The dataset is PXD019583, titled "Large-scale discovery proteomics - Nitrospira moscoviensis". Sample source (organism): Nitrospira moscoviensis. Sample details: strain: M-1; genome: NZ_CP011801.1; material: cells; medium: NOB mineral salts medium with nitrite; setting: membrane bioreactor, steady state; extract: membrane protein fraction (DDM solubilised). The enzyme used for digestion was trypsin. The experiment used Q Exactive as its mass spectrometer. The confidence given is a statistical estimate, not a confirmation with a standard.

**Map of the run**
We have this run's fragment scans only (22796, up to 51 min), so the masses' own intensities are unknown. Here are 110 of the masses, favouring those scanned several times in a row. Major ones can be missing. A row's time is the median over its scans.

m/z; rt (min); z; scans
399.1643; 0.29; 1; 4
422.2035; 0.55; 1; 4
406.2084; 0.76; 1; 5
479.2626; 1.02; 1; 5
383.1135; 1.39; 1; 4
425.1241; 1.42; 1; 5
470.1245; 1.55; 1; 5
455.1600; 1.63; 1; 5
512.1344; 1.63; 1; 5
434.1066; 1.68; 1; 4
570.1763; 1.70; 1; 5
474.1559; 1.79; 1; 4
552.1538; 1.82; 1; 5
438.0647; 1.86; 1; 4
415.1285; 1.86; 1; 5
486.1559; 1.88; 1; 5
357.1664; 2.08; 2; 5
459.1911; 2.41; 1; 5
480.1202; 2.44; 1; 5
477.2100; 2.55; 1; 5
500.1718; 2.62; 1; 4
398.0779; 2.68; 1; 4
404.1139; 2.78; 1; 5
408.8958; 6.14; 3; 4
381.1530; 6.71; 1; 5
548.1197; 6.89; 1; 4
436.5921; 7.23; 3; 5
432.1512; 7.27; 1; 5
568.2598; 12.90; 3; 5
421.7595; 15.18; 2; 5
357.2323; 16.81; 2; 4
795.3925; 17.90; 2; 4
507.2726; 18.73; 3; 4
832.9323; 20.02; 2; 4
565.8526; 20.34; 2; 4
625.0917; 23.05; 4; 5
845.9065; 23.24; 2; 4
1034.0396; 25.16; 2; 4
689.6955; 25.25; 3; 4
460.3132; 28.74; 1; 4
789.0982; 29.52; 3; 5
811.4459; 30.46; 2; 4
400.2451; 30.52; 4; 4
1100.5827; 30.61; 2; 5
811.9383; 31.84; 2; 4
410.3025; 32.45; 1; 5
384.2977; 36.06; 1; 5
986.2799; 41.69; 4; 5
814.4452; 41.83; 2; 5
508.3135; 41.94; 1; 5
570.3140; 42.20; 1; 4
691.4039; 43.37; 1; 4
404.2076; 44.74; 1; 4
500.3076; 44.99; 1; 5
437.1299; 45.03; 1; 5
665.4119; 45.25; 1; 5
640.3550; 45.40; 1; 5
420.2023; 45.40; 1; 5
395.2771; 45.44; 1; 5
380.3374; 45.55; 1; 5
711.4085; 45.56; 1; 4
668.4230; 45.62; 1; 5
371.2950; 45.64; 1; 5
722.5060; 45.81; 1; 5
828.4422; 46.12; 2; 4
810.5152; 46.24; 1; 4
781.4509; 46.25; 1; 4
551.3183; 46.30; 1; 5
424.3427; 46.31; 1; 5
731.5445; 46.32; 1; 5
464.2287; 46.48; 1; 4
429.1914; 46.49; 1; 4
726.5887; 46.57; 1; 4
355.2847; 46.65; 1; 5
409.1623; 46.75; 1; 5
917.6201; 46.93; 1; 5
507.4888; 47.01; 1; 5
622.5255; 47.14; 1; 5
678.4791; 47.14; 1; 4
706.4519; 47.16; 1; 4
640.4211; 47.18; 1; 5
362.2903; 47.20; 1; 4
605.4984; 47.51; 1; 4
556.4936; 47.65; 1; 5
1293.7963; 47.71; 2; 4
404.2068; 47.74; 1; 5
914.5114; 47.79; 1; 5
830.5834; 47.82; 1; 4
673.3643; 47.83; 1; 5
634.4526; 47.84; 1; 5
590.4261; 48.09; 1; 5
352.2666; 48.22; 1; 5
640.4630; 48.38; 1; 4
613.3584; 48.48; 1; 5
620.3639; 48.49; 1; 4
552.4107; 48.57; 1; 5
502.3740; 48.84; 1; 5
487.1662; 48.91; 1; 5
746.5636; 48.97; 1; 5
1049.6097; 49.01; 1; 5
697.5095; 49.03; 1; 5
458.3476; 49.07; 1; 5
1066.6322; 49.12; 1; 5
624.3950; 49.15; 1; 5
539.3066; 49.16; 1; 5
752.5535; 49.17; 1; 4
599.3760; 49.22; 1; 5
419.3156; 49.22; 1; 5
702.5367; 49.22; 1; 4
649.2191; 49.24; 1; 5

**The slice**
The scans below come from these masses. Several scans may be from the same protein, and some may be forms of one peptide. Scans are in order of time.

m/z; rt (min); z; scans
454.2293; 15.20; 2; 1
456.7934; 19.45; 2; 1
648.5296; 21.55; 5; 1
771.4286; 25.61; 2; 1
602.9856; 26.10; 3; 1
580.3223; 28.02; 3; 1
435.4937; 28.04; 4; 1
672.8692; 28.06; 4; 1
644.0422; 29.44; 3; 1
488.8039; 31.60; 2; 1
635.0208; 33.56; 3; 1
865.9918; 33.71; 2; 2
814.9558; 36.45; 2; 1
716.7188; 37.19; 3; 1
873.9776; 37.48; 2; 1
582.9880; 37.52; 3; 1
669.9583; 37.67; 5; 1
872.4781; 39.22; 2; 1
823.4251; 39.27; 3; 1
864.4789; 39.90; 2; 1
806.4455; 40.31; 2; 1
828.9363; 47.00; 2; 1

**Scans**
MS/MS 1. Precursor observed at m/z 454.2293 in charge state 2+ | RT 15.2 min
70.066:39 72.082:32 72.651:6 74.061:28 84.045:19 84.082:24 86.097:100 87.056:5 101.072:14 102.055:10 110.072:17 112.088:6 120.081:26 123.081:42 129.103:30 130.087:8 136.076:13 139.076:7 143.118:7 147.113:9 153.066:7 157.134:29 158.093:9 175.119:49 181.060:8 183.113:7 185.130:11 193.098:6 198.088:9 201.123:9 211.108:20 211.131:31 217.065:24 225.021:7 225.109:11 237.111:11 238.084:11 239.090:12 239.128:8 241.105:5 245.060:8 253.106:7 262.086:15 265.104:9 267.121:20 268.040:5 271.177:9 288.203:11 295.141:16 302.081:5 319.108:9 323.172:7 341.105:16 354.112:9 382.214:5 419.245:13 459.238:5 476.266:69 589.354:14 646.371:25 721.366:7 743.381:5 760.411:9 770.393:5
Call: M(+15.99)NGLGMIR
Confidence: 0.99
Assignments:
- immonium L/I, 86.097
- y4, 476.266
- y1, 175.119
- y6, 646.371
- b2, 262.086
- y5, 589.354
- y3, 419.245
- y2, 288.203
- y7, 760.411
- b3, 319.108
- y1-NH3, 158.093
- b2-CH4SO, 198.088
- y2-NH3, 271.177
- b2-NH3, 245.060
- immonium R-NH3, 112.088
- b3-NH3, 302.081
- y7-NH3, 743.381
- immonium N, 87.056
- y4-NH3, 459.238

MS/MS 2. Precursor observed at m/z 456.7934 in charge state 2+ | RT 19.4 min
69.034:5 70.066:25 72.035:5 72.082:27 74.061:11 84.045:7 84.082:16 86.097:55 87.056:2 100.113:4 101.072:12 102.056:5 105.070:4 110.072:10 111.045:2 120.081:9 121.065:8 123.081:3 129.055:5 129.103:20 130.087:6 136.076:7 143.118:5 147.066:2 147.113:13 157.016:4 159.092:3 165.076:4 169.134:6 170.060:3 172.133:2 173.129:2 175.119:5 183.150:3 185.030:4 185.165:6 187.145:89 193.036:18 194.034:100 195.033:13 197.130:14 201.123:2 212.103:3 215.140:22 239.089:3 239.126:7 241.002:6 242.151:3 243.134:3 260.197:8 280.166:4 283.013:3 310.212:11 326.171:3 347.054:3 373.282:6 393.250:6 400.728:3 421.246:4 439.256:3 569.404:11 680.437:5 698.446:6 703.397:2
Call: TLEPVILK
Confidence: 0.99
Assignments:
- a2, 187.145
- immonium L/I, 86.097
- immonium V, 72.082
- immonium P, 70.066
- b2, 215.140
- y1-H2O, 129.103
- immonium K-NH3, 84.082
- b2-H2O, 197.130
- y1, 147.113
- y5, 569.404
- a1, 74.061
- int PVI, 310.212
- y2, 260.197
- immonium E-H2O, 84.045
- y6, 698.446
- y3, 373.282
- y1-NH3, 130.087
- immonium E, 102.056
- y6-H2O, 680.437
- b3-H2O, 326.171
- int LE, 243.134
- int LEPV, 439.256

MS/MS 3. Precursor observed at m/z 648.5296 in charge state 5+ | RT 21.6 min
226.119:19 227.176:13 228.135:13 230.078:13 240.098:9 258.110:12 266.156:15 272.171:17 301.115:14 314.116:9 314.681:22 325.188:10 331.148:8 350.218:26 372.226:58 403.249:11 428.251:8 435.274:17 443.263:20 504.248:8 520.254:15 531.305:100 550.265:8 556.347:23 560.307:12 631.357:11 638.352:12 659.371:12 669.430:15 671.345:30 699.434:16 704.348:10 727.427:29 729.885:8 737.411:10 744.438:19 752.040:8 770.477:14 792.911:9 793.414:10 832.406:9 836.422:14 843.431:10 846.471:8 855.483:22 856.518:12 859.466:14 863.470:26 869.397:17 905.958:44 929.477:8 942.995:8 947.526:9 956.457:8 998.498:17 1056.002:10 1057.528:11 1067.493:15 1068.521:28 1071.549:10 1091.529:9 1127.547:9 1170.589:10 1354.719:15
Call: FRVQPVQMAADGGAPEKDNRPDDIVAGQTR
Confidence: 0.99
Assignments:
- b4, 531.305
- y16²⁺, 905.958
- y12²⁺, 671.345
- b6, 727.427
- b7, 855.483
- b5²⁺, 314.681
- int GAP, 226.119
- y7, 744.438
- y19²⁺, 998.498
- a6, 699.434
- b4²⁺, 266.156
- y8, 859.466
- int ADGG, 301.115
- int VAG, 228.135
- int DGG, 230.078
- int AAD, 258.110
- y6, 631.357
- b3, 403.249
- y20³⁺, 704.348
- int VQP, 325.188
- y20²⁺, 1056.002
- y10, 1071.549
- y14²⁺ M+1, 793.414
- b23³⁺, 832.406
- y21²⁺, 1091.529
- y14²⁺, 792.911
- b7²⁺, 428.251

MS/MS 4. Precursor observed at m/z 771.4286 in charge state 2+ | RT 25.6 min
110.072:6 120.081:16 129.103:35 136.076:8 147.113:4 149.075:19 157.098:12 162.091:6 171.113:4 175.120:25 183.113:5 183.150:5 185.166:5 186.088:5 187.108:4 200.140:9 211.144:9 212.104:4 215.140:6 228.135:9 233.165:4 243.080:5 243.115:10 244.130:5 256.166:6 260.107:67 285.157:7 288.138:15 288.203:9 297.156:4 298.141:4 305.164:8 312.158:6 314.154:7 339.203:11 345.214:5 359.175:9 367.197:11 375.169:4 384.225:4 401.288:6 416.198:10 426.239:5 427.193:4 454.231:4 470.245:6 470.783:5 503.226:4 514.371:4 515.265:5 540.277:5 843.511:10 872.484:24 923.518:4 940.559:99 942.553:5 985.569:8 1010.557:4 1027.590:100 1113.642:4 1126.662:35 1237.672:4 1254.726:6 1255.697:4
Call: GVMQVSPGSNALIIR
Confidence: 0.99
Assignments:
- y10, 1027.590
- y9, 940.559
- int MQ, 260.107
- y11, 1126.662
- a2, 129.103
- y1, 175.120
- b3, 288.138
- b2, 157.098
- b4, 416.198
- y8, 843.511
- int QV, 228.135
- int VMQ, 359.175
- int QV-CO, 200.140
- y2, 288.203
- y12, 1254.726
- y3, 401.288
- y9²⁺, 470.783
- int NA, 186.088
- int PGSNAL, 540.277
- b5, 515.265
- y10-NH3, 1010.557
- int VS, 187.108
- y4, 514.371
- int PGSNA, 427.193

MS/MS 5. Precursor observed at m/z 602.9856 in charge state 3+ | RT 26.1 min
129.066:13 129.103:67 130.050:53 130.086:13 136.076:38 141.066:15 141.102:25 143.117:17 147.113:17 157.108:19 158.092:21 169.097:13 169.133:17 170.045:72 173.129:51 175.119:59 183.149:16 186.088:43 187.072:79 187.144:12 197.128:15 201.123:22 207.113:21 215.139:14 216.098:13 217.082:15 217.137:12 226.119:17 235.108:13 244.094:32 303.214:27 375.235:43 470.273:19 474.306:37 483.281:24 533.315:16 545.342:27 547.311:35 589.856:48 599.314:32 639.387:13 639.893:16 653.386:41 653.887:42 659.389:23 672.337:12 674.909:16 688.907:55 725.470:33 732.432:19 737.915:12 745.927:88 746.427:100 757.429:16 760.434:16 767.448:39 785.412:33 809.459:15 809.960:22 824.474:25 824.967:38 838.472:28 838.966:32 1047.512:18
Call: SLEREGLFDTNAVLSR
Confidence: 0.99
Assignments:
- y1, 175.119
- a2, 173.129
- y3, 375.235
- y4, 474.306
- b7, 785.412
- y5, 545.342
- y6, 659.389
- b2, 201.123
- y1-NH3, 158.092
- y1-H2O, 157.108
- b9, 1047.512
- y7, 760.434
- b6, 672.337

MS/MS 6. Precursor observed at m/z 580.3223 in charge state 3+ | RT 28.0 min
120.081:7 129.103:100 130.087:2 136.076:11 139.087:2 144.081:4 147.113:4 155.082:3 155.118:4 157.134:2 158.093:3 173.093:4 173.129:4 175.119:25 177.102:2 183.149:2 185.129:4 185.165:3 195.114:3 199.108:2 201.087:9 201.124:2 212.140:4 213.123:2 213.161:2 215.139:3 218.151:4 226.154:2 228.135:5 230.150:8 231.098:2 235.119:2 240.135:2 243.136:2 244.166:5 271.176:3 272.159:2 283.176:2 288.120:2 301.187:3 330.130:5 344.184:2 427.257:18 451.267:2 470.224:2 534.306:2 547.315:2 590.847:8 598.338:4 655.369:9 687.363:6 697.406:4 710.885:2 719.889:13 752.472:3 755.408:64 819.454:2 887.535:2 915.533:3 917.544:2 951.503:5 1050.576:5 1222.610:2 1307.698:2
Call: TKAEELVDRVFYIR
Confidence: 0.99
Assignments:
- y12²⁺, 755.408
- y1, 175.119
- y6²⁺, 427.257
- y11²⁺, 719.889
- immonium Y, 136.076
- y10²⁺, 655.369
- int AE, 201.087
- y9²⁺, 590.847
- b2, 230.150
- immonium F, 120.081
- int AEE, 330.130
- y7-NH3, 951.503
- y8-NH3, 1050.576
- b2-H2O, 212.140
- int AE-CO, 173.093
- y5, 697.406
- y4, 598.338
- int EL-CO, 215.139
- y1-NH3, 158.093
- b3, 301.187
- y2-NH3, 271.176
- int LV-CO, 185.165
- y3, 451.267
- y11-H2O²⁺, 710.885
- b3-H2O, 283.176
- y8²⁺, 534.306
- b2-NH3, 213.123
- y13²⁺, 819.454
- int LV, 213.161
- int EL, 243.136

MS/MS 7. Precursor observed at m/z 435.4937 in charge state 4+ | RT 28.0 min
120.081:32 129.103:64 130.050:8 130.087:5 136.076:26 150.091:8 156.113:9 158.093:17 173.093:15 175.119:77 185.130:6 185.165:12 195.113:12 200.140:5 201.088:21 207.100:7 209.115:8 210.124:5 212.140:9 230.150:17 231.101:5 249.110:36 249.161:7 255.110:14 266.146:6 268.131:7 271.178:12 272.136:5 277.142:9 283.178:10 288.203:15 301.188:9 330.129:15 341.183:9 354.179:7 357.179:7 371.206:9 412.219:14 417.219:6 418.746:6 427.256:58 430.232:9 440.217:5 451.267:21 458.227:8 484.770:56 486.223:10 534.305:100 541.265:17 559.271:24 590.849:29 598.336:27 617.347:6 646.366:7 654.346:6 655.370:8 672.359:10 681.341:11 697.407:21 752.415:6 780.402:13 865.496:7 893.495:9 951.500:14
Same neutral mass as scan 6, at another charge and at about the same time. Shared peaks include that scan's y1, y3, y4, y5, y6²⁺, y8²⁺, y9²⁺ and y10²⁺.
Call: TKAEELVDRVFYIR
Confidence: 0.99
Assignments:
- y8²⁺, 534.305
- y1, 175.119
- y6²⁺, 427.256
- y7²⁺, 484.770
- immonium F, 120.081
- y9²⁺, 590.849
- y4, 598.336
- immonium Y, 136.076
- b5, 559.271
- y5, 697.407
- int AE, 201.088
- y3, 451.267
- b2, 230.150
- y1-NH3, 158.093
- b5-H2O, 541.265
- int AEE, 330.129
- int AE-CO, 173.093
- y2, 288.203
- b4-H2O, 412.219
- y7-NH3, 951.500
- y2-NH3, 271.178
- b6, 672.359
- b3-H2O, 283.178
- b3, 301.188
- b2-H2O, 212.140
- int VDR, 371.206
- b4, 430.232
- int KAEE, 458.227
- y10²⁺, 655.370
- y10-H2O²⁺, 646.366
- y6-NH3²⁺, 418.746
- b6-H2O, 654.346
- int DR, 272.136
- int KA, 200.140

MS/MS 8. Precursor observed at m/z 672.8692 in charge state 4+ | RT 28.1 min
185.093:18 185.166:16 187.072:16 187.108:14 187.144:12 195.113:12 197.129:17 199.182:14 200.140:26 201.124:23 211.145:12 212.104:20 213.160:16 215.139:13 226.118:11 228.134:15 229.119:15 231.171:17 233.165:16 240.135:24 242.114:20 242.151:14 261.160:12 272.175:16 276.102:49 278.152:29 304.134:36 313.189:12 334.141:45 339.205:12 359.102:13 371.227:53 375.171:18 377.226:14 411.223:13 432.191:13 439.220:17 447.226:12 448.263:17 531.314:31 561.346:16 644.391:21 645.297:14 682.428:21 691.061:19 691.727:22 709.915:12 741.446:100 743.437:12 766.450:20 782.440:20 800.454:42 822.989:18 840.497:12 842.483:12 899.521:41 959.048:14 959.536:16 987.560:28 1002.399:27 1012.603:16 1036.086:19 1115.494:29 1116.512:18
Call: GVM(+15.99)QVSPGSNALIIRETETKLAVMK
Confidence: 0.99
Assignments:
- b3, 304.134
- y2, 278.152
- y18²⁺, 987.560
- b3-CH4SO, 240.135
- y13²⁺, 766.450
- y19³⁺, 691.061
- y19²⁺, 1036.086
- y14²⁺, 822.989
- y4, 448.263
- y5, 561.346
- y3, 377.226
- y17²⁺, 959.048
- b4, 432.191
- y12²⁺, 709.915

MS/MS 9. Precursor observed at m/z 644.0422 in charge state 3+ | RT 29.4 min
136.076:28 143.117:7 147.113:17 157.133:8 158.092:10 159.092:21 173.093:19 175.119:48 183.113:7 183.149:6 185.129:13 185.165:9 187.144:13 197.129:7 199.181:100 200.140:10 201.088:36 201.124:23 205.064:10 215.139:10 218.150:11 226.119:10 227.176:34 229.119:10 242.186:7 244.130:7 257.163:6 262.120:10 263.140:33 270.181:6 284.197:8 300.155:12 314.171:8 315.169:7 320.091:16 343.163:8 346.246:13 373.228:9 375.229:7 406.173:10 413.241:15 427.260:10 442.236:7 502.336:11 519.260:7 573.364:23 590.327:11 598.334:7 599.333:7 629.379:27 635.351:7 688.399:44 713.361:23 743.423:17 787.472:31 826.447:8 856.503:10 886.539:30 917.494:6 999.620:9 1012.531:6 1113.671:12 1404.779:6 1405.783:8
Call: LIAEVSGFNIVVGEGVKAK
Confidence: 0.99
Assignments:
- a2, 199.181
- y7, 688.399
- b2, 227.176
- y8, 787.472
- y9, 886.539
- y2-NH3, 201.124
- y15-H2O²⁺, 743.423
- y1, 147.113
- int IAEV, 413.241
- y3, 346.246
- int AEV, 300.155
- y11, 1113.671
- y5, 502.336
- y2, 218.150
- int VSG-H2O, 226.119
- int SGFN, 406.173
- b4, 427.260
- y2-H2O, 200.140
- y10, 999.620
- int VGEG, 343.163
- y14 M+1, 1405.783
- int IAE, 314.171
- int VSG, 244.130
- y14, 1404.779

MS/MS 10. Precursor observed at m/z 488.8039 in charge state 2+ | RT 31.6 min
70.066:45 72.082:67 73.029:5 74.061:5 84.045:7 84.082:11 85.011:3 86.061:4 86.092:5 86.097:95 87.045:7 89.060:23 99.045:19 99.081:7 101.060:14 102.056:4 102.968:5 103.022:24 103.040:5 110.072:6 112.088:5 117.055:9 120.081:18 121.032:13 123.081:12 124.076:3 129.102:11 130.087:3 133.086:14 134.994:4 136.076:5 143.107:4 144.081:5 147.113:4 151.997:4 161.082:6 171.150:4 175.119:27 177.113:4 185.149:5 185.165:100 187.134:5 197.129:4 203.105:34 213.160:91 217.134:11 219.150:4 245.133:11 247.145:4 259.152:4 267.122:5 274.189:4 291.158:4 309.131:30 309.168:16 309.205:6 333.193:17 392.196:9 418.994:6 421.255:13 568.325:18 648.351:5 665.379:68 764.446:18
Call: LVVPFFVR
Confidence: 0.99
Assignments:
- a2, 185.165
- immonium L/I, 86.097
- b2, 213.160
- y5, 665.379
- immonium V, 72.082
- immonium P, 70.066
- y1, 175.119
- y6, 764.446
- y4, 568.325
- immonium F, 120.081
- y5²⁺, 333.193
- y3, 421.255
- int PFF, 392.196
- immonium R-NH3, 112.088
- y5-NH3, 648.351
- int VP, 197.129
- int FV, 247.145
- y2, 274.189
- int FV-CO, 219.150

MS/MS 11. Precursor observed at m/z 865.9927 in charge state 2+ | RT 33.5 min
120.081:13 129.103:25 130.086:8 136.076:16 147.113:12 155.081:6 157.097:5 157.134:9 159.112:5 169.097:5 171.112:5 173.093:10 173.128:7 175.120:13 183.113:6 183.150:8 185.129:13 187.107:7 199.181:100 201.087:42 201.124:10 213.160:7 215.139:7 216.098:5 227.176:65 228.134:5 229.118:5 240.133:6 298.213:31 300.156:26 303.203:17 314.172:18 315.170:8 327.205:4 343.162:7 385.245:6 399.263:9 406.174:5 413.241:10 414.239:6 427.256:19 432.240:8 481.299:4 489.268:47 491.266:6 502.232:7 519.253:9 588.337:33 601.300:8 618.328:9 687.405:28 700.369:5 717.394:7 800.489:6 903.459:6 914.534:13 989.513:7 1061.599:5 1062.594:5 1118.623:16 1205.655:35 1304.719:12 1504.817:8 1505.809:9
Relative to scan 9, this peptide measures about 199.13 Da lighter. Recurring here: that scan's b2, b4 and y1. Shifted by that mass: scan 9's y5 to 303.203 (y3 here), y7 to 489.268 (y5 here), y8 to 588.337 (y6 here), y9 to 687.405 (y7 here), y10 to 800.489 (y8 here).
Call: LIAEVSGFNIVVGEGVK
Confidence: 0.99
Assignments:
- a2, 199.181
- b2, 227.176
- y5, 489.268
- int AE, 201.087
- y12, 1205.655
- y6, 588.337
- b3, 298.213
- y7, 687.405
- int AEV, 300.156
- y1-H2O, 129.103
- b4, 427.256
- int IAE, 314.172
- y3, 303.203
- y11, 1118.623
- immonium F, 120.081
- y9, 914.534
- int IA, 185.129
- y1, 147.113
- y13, 1304.719
- int EV-CO, 201.124
- int AE-CO, 173.093
- int IAEV, 413.241
- a4, 399.263
- y15 M+1, 1505.809
- int IA-CO, 157.134
- y1-NH3, 130.086
- y15, 1504.817
- y14²⁺, 717.394
- int IV, 213.160
- int VGEG, 343.162
- int VS, 187.107
- y4-H2O, 414.239
- y8, 800.489
- int SGFN, 406.174
- int VS-CO, 159.112
- int NI, 228.134
- y10 M+1, 1062.594
- int EV, 229.118
- int VS-H2O, 169.097
- int VG, 157.097
- y10, 1061.599
- int NIV, 327.205

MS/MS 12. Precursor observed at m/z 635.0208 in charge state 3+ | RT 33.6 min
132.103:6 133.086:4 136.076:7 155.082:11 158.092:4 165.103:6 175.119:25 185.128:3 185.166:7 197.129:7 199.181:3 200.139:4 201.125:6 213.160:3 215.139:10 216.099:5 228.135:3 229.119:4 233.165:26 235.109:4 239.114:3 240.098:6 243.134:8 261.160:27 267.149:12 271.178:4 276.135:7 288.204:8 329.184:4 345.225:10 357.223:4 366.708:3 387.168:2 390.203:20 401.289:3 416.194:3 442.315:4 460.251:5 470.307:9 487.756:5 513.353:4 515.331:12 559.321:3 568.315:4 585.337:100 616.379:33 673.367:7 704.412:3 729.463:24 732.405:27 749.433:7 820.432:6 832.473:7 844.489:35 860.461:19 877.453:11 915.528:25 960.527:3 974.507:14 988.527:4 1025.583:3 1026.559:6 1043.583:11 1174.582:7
Call: RISLDFQQADITNILR
Confidence: 0.99
Assignments:
- b5, 585.337
- y7, 844.489
- y5, 616.379
- b6, 732.405
- y1, 175.119
- y8, 915.528
- y6, 729.463
- b7, 860.461
- y4, 515.331
- y9, 1043.583
- int IT, 215.139
- b4, 470.307
- y2, 288.204
- b10, 1174.582
- int FQ, 276.135
- a7, 832.473
- int IT-H2O, 197.129
- int IS, 201.125
- y9-NH3, 1026.559
- int TN, 216.099
- b3, 357.223
- b5-NH3, 568.315
- int ITN, 329.184
- int NI-CO, 200.139
- y1-NH3, 158.092
- int LD, 229.119
- a4, 442.315
- y2-NH3, 271.178
- b8, 988.527
- b6²⁺, 366.708
- y9-H2O, 1025.583
- a8, 960.527
- int NI, 228.135
- y3, 401.289
- a6, 704.412

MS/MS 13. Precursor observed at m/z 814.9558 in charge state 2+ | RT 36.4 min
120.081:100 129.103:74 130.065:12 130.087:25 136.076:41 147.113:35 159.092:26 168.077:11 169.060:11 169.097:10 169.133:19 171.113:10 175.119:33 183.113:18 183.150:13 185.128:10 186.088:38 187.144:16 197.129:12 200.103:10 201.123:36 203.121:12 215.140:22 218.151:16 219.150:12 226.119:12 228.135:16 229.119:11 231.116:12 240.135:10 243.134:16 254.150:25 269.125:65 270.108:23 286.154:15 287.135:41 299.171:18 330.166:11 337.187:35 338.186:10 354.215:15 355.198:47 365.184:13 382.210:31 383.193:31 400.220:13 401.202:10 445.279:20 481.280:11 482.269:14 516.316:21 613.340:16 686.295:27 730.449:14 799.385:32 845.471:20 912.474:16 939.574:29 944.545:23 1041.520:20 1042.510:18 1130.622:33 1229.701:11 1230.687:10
Call: QGTIVWVDTLANIAK
Confidence: 0.99
Assignments:
- y1-H2O, 129.103
- b3-H2O, 269.125
- b3, 287.135
- b2, 186.088
- y2-NH3, 201.123
- y1, 147.113
- y10, 1130.622
- b4-NH3, 383.193
- b4-H2O, 382.210
- immonium W, 159.092
- y1-NH3, 130.087
- y9, 944.545
- b3-NH3, 270.108
- y5, 516.316
- y8, 845.471
- y4, 445.279
- int LAN, 299.171
- y2, 218.151
- y7, 730.449
- b5-NH3, 482.269
- b4, 400.220
- b5-H2O, 481.280
- b2-NH3, 169.060
- int DTL, 330.166
- y11, 1229.701
- b2-H2O, 168.077
- int DTLA, 401.202

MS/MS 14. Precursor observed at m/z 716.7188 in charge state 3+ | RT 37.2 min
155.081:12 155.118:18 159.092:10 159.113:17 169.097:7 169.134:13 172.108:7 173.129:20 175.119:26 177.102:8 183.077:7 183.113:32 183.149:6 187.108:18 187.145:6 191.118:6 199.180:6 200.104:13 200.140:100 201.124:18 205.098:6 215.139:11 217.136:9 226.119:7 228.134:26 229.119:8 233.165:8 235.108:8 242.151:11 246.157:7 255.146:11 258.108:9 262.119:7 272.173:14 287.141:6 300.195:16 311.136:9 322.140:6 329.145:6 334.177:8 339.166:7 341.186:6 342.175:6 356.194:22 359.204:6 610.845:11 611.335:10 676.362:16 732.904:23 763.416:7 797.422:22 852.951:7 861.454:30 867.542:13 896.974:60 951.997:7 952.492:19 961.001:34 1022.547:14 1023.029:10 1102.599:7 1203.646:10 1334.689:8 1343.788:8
Call: NLQAQELMTSLRQYLSPR
Confidence: 0.90
Assignments:
- a2, 200.140
- y15²⁺, 896.974
- y16²⁺, 961.001
- int SL-H2O, 183.113
- y14²⁺, 861.454
- y1, 175.119
- b2, 228.134
- y12²⁺, 732.904
- b3, 356.194
- b7, 797.422
- int SL-CO, 173.129
- y16-NH3²⁺, 952.492
- int SL, 201.124
- y11²⁺, 676.362
- y2, 272.173
- int QA, 200.104
- int LQ, 242.151
- y2-NH3, 255.146
- y10²⁺, 610.845
- y10-NH3, 1203.646
- int QE, 258.108
- int AQE-H2O, 311.136
- y11-NH3, 1334.689
- int QA-CO, 172.108
- y6, 763.416
- y9-NH3, 1102.599
- b3-NH3, 339.166
- y16-H2O²⁺, 951.997
- y3, 359.204
- int AQE, 329.145
- y3-NH3, 342.175

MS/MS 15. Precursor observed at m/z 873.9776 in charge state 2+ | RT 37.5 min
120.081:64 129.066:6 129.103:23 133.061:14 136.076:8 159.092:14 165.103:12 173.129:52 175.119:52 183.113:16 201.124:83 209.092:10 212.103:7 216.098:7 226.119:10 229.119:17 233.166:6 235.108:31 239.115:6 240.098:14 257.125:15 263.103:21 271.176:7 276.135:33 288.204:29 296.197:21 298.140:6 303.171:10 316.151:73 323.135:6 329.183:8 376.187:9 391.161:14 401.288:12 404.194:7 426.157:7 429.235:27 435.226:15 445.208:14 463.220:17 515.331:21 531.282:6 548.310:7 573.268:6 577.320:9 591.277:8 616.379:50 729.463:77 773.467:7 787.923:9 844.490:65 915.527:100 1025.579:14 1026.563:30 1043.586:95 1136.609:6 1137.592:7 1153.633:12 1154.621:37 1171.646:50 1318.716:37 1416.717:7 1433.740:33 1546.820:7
Compared with scan 12, this peptide measures about 156.10 Da lighter. Shared peaks include that scan's y2, y3, y4, y5, y6, y7, y8 and y9. Moved by the same mass: that scan's b3 to 201.124 (b2 here), b5 to 429.235 (b4 here).
Call: ISLDFQQADITNILR
Confidence: 0.99
Assignments:
- y8, 915.527
- y9, 1043.586
- b2, 201.124
- y6, 729.463
- int SLD, 316.151
- y7, 844.490
- immonium F, 120.081
- a2, 173.129
- y1, 175.119
- y5, 616.379
- y10, 1171.646
- y11, 1318.716
- y10-NH3, 1154.621
- int FQ, 276.135
- y12, 1433.740
- int DF-CO, 235.108
- y9-NH3, 1026.563
- y2, 288.204
- b4, 429.235
- int DF, 263.103
- b3-H2O, 296.197
- y4, 515.331
- int LD, 229.119
- int SLDF, 463.220
- b2-H2O, 183.113
- int QQ, 257.125
- int DFQ, 391.161
- y9-H2O, 1025.579
- y10-H2O, 1153.633
- y3, 401.288
- int LDF, 376.187
- y10-H2O²⁺, 577.320
- int ITN, 329.183
- y12-NH3, 1416.717
- int FQQ, 404.194
- y2-NH3, 271.176
- y13, 1546.820
- int TN, 216.098
- int SLD-H2O, 298.140

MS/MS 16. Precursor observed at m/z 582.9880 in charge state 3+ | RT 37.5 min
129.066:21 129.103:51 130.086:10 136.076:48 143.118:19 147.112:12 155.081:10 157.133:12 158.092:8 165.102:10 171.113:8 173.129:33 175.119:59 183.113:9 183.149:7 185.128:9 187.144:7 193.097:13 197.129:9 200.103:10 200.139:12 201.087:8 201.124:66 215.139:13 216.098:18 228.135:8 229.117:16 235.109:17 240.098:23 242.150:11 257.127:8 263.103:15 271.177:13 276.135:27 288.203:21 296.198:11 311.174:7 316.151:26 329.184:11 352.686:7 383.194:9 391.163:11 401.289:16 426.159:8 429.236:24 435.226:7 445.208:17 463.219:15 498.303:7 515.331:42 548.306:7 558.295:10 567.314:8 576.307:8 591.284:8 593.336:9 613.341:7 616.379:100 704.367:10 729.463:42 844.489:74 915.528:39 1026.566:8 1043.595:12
Same neutral mass as scan 15, in a different charge state and at about the same time. The peaks in common include scan 15's y2, y3, y4, y5, y6, y7, y8 and y9.
Call: ISLDFQQADITNILR
Confidence: 0.99
Assignments:
- y5, 616.379
- y7, 844.489
- b2, 201.124
- y1, 175.119
- y6, 729.463
- y4, 515.331
- y8, 915.528
- a2, 173.129
- int FQ, 276.135
- int SLD, 316.151
- b4, 429.236
- y2, 288.203
- int TN, 216.098
- int DF-CO, 235.109
- y3, 401.289
- int LD, 229.117
- int SLDF, 463.219
- int DF, 263.103
- y2-NH3, 271.177
- int IT, 215.139
- y9, 1043.595
- int NI-CO, 200.139
- b3-H2O, 296.198
- int DFQ, 391.163
- int ITN, 329.184
- b6, 704.367
- b5-H2O, 558.295
- int QA, 200.103
- int IT-H2O, 197.129
- b2-H2O, 183.113
- int QQ, 257.127
- y1-NH3, 158.092
- b5, 576.307
- y9-NH3, 1026.566
- int NI, 228.135
- int IT-CO, 187.144
- y4-NH3, 498.303
- int ITN-H2O, 311.174
- a5, 548.306

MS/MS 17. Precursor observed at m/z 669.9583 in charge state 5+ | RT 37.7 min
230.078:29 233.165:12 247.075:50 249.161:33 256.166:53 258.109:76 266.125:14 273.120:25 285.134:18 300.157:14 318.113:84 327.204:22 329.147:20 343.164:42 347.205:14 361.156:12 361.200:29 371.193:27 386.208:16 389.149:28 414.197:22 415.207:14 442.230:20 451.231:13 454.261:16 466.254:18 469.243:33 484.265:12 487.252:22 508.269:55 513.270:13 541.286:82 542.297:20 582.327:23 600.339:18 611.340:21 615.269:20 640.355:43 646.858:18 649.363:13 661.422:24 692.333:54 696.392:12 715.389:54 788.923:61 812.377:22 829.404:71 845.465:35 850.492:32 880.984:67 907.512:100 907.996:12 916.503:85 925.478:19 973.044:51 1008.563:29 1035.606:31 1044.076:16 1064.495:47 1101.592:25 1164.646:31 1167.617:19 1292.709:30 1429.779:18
Call: TLNSALNDLAMDAALAAIFHQEKGPLVGHTAR
Confidence: 0.99
Assignments:
- y9, 907.512
- y17²⁺, 916.503
- int AMD, 318.113
- y5, 541.286
- int QE, 258.109
- b8, 829.404
- y16²⁺, 880.984
- y14²⁺, 788.923
- y13²⁺, 715.389
- int AAL, 256.166
- y18²⁺, 973.044
- int MD, 247.075
- y6, 640.355
- int LND, 343.164
- y15²⁺, 845.465
- b5-H2O, 469.243
- y8, 850.492
- y10, 1035.606
- y11, 1164.646
- y12, 1292.709
- int ND, 230.078
- y19²⁺, 1008.563
- int AMDA, 389.149
- int DAAL, 371.193
- int NSA, 273.120
- y21²⁺, 1101.592
- b6-H2O, 582.327
- b5, 487.252
- int ALND, 414.197
- b8-NH3, 812.377
- int AALA, 327.204
- y17³⁺, 611.340
- int FH, 285.134
- y12²⁺, 646.858
- b6, 600.339
- y4-H2O, 466.254
- y13, 1429.779
- y9²⁺, 454.261
- int QEK, 386.208
- y20²⁺, 1044.076
- int DLA, 300.157
- int HQ, 266.125
- y3, 347.205
- y4, 484.265
- y17-NH3²⁺, 907.996
- y20³⁺, 696.392

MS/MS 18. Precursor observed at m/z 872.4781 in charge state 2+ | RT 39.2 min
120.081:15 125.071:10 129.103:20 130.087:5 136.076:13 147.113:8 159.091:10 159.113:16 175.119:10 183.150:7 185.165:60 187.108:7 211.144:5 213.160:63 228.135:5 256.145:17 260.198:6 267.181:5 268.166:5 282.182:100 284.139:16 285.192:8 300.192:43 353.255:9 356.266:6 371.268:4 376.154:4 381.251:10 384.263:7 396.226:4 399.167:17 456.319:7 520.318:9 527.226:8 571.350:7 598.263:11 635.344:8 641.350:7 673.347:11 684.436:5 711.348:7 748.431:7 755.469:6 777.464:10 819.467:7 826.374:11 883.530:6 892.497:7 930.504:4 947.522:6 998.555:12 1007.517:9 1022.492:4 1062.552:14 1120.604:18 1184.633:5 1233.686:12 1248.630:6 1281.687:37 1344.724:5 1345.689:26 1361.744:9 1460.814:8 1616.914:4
Call: LVSVPWDQALDM(+15.99)LLK
Confidence: 0.99
Assignments:
- b3-H2O, 282.182
- b2, 213.160
- a2, 185.165
- b3, 300.192
- y11-CH4SO, 1281.687
- y11, 1345.689
- y1-H2O, 129.103
- int PW-CO, 256.145
- int PWD, 399.167
- int VS-CO, 159.113
- int PW, 284.139
- y9, 1062.552
- y9-CH4SO, 998.555
- y11²⁺, 673.347
- int PWDQA, 598.263
- immonium W, 159.091
- b4-H2O, 381.251
- y4, 520.318
- int PWDQ, 527.226
- y1, 147.113
- y5, 635.344
- int VS, 187.108
- y4-CH4SO, 456.319
- y6, 748.431
- y11-CH4SO²⁺, 641.350
- y7, 819.467
- int PWDQAL, 711.348
- y5-CH4SO, 571.350
- y7-CH4SO, 755.469
- y2, 260.198
- y10, 1248.630
- y8-CH4SO, 883.530
- y8, 947.522
- y10-CH4SO, 1184.633
- y1-NH3, 130.087
- y8-NH3, 930.504
- int LDM(+15.99), 376.154
Further peaks fit a co-eluting peptide: KGVVQILDDLAALAYR, charge 2, m/z 873.01; its peaks: y1 175.119, b3 285.192, b4 384.263, y7 777.464, y8 892.497, y9 1007.517, y10 1120.604, y11 1233.686, y12 1361.744, y13 1460.814, y15 1616.914

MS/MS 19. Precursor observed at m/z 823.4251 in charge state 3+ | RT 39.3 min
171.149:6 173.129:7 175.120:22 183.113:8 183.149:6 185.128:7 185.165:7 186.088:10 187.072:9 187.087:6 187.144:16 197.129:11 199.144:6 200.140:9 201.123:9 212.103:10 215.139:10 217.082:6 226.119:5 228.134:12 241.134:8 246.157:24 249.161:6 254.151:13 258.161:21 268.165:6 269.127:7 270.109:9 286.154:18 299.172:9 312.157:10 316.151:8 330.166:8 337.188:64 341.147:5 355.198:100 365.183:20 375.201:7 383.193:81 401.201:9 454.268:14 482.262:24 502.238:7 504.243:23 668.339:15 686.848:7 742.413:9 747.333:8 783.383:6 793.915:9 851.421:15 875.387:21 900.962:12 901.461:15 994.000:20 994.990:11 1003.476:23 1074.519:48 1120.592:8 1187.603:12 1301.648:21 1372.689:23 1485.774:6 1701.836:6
Call: (-17.03)-QGTIVWVDTLANIAKQQDEEAR
Confidence: 0.99
Assignments:
- a4, 355.198
- b4, 383.193
- y9, 1074.519
- y2, 246.157
- b5, 482.262
- y12, 1372.689
- y4, 504.243
- y8, 1003.476
- y1, 175.120
- y11, 1301.648
- int VW-CO, 258.161
- y7, 875.387
- y17²⁺, 994.000
- b4-H2O, 365.183
- int VW, 286.154
- int TI-CO, 187.144
- y15²⁺, 851.421
- b6, 668.339
- y16²⁺ M+1, 901.461
- a5, 454.268
- int NI, 228.134
- y16²⁺, 900.962
- y10, 1187.603
- int TI-H2O, 197.129
- int TI, 215.139
- int AN, 186.088
- int DTL-H2O, 312.157
- y14²⁺, 793.915
- b3, 270.109
- int DTLA, 401.201
- int AK, 200.140
- int LAN, 299.172
- int DTL, 330.166
- y6, 747.333
- int VDT, 316.151
- y3, 375.201
- int LA, 185.128
- y12²⁺, 686.848
- y15, 1701.836
- int DT, 217.082
- y13, 1485.774

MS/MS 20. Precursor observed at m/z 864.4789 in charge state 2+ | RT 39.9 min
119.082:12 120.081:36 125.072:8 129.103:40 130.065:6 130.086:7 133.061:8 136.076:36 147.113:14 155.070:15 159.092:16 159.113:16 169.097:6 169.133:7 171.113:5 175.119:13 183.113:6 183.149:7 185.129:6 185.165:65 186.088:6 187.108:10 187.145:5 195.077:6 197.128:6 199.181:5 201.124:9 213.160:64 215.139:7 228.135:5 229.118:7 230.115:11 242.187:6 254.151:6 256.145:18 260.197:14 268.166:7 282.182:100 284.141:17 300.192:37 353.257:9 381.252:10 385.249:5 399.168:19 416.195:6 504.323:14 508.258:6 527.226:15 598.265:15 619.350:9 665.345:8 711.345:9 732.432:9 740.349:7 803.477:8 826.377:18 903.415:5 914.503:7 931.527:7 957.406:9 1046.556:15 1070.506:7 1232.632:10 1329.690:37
Relative to scan 18, the neutral mass is about 16.00 Da lighter. Shared peaks include that scan's b2, b3, y1 and y2. Moved by the same mass: scan 18's y4 to 504.323, y5 to 619.350, y6 to 732.432, y7 to 803.477, y8 to 931.527.
Call: LVSVPWDQALDMLLK
Confidence: 0.99
Assignments:
- b3-H2O, 282.182
- a2, 185.165
- b2, 213.160
- y1-H2O, 129.103
- b3, 300.192
- y11, 1329.690
- int PWD, 399.168
- int PW-CO, 256.145
- int PW, 284.141
- int VS-CO, 159.113
- immonium W, 159.092
- int PWDQ, 527.226
- y9, 1046.556
- int PWDQA, 598.265
- y1, 147.113
- y4, 504.323
- y2, 260.197
- b4-H2O, 381.252
- y10, 1232.632
- int VS, 187.108
- int PWDQAL, 711.345
- y6, 732.432
- int LD-CO, 201.124
- y5, 619.350
- y11²⁺, 665.345
- y7, 803.477
- y8, 931.527
- y1-NH3, 130.086
- int VP-CO, 169.133
- y8-NH3, 914.503
- int LD, 229.118
- int VS-H2O, 169.097
- int VP, 197.128
- int AL, 185.129
- y2-H2O, 242.187

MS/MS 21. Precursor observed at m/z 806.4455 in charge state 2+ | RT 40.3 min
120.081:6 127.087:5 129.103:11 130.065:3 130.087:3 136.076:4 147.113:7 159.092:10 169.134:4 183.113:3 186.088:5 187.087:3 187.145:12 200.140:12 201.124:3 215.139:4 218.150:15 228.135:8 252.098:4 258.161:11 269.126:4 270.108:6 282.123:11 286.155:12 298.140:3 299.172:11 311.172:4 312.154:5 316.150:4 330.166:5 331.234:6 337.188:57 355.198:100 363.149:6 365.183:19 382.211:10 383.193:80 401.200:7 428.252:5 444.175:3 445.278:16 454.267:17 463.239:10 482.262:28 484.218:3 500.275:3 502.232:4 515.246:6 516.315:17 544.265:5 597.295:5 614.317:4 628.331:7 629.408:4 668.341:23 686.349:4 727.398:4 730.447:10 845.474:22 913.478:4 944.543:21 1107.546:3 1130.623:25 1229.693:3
Against scan 13, the neutral mass is about 17.02 Da lighter. The peaks in common include scan 13's y2, y4, y5, y7, y8, y9, y10 and y11. Shifted by that mass: that scan's b3 to 270.108, b4 to 383.193.
Call: (-17.03)-QGTIVWVDTLANIAK
Confidence: 0.99
Assignments:
- a4, 355.198
- b4, 383.193
- b5, 482.262
- y10, 1130.623
- b6, 668.341
- y8, 845.474
- y9, 944.543
- b4-H2O, 365.183
- y5, 516.315
- a5, 454.267
- y4, 445.278
- y2, 218.150
- int VW, 286.155
- y2-H2O, 200.140
- int TI-CO, 187.145
- int LAN, 299.172
- int VW-CO, 258.161
- y1-H2O, 129.103
- y7, 730.447
- immonium W, 159.092
- int NI, 228.135
- y1, 147.113
- y3, 331.234
- b3, 270.108
- int DTL-H2O, 312.154
- int AN, 186.088
- y4-NH3, 428.252
- int DTL, 330.166
- int TI, 215.139
- int VDT, 316.150
- b3-H2O, 252.098
- int WVDT, 502.232
- y1-NH3, 130.087
- y11, 1229.693
- int VDT-H2O, 298.140
- y2-NH3, 201.124

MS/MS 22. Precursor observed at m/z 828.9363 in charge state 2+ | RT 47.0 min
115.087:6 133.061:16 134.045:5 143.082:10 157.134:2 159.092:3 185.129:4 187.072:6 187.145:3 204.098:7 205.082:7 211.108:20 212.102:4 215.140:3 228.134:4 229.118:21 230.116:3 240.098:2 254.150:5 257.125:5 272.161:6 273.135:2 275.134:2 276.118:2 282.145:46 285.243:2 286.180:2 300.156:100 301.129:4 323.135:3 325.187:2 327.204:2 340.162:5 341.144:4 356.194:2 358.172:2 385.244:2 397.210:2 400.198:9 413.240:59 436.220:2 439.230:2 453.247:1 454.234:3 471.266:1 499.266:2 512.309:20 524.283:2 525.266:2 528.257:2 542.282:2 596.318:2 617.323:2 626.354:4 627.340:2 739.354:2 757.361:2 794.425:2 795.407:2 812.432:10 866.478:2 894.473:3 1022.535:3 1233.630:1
Call: LDPAKTPEAIEVM(+15.99)AR
Confidence: 0.60
Assignments:
- b2, 229.118
- b2-H2O, 211.108
- b6, 626.354
- b4, 397.210
- b9-H2O²⁺, 453.247

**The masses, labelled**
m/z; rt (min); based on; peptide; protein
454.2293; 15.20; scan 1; M(+15.99)NGLGMIR; Putative Type IV pili biogenesis protein PilQ (A0A0K2G9X9)
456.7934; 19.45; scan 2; TLEPVILK; histidine kinase (A0A0K2G7U8)
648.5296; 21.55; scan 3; FRVQPVQMAADGGAPEKDNRPDDIVAGQTR; Putative Type IV pili biogenesis protein PilQ (A0A0K2G9X9)
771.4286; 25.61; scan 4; GVMQVSPGSNALIIR; Putative Type IV pili biogenesis protein PilQ (A0A0K2G9X9)
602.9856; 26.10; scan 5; SLEREGLFDTNAVLSR; histidine kinase (A0A0K2G7U8)
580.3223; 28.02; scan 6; TKAEELVDRVFYIR; Putative Type IV pili biogenesis protein PilQ (A0A0K2G9X9)
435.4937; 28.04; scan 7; TKAEELVDRVFYIR; Putative Type IV pili biogenesis protein PilQ (A0A0K2G9X9)
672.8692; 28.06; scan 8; GVM(+15.99)QVSPGSNALIIRETETKLAVMK; Putative Type IV pili biogenesis protein PilQ (A0A0K2G9X9)
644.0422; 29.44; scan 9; LIAEVSGFNIVVGEGVKAK; Putative Type IV pili biogenesis protein PilQ (A0A0K2G9X9)
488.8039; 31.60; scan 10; LVVPFFVR; histidine kinase (A0A0K2G7U8)
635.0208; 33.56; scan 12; RISLDFQQADITNILR; Putative Type IV pili biogenesis protein PilQ (A0A0K2G9X9)
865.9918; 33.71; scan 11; LIAEVSGFNIVVGEGVK; Putative Type IV pili biogenesis protein PilQ (A0A0K2G9X9)
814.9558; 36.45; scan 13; QGTIVWVDTLANIAK; Putative Type IV pili biogenesis protein PilQ (A0A0K2G9X9)
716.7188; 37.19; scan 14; NLQAQELMTSLRQYLSPR; Putative Type IV pili biogenesis protein PilQ (A0A0K2G9X9)
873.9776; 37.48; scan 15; ISLDFQQADITNILR; Putative Type IV pili biogenesis protein PilQ (A0A0K2G9X9)
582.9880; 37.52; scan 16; ISLDFQQADITNILR; Putative Type IV pili biogenesis protein PilQ (A0A0K2G9X9)
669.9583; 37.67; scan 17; TLNSALNDLAMDAALAAIFHQEKGPLVGHTAR; histidine kinase (A0A0K2G7U8)
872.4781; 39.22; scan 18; LVSVPWDQALDM(+15.99)LLK; Putative Type IV pili biogenesis protein PilQ (A0A0K2G9X9)
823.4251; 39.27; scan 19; (-17.03)-QGTIVWVDTLANIAKQQDEEAR; Putative Type IV pili biogenesis protein PilQ (A0A0K2G9X9)
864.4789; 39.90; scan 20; LVSVPWDQALDMLLK; Putative Type IV pili biogenesis protein PilQ (A0A0K2G9X9)
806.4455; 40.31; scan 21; (-17.03)-QGTIVWVDTLANIAK; Putative Type IV pili biogenesis protein PilQ (A0A0K2G9X9)
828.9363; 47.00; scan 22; LDPAKTPEAIEVM(+15.99)AR (uncertain); HEAT repeat domain-containing protein (A0A0K2GD76), if the peptide is right

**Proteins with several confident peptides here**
- Scans 1, 3, 4, 6, 7, 8, 9, 11, 12, 13, 14, 15, 16, 18, 19, 20 and 21: 13 peptides of Putative Type IV pili biogenesis protein PilQ (NITMOv2_1246, A0A0K2G9X9). These scans cover residues 203-232, 237-271, 276-320 and 326-382 of its 656 residues.
- Scans 2, 5, 10 and 17: 4 peptides of histidine kinase (NITMOv2_0569, A0A0K2G7U8). These scans cover residues 40-71, 161-176, 307-314 and 338-345 of its 627 residues.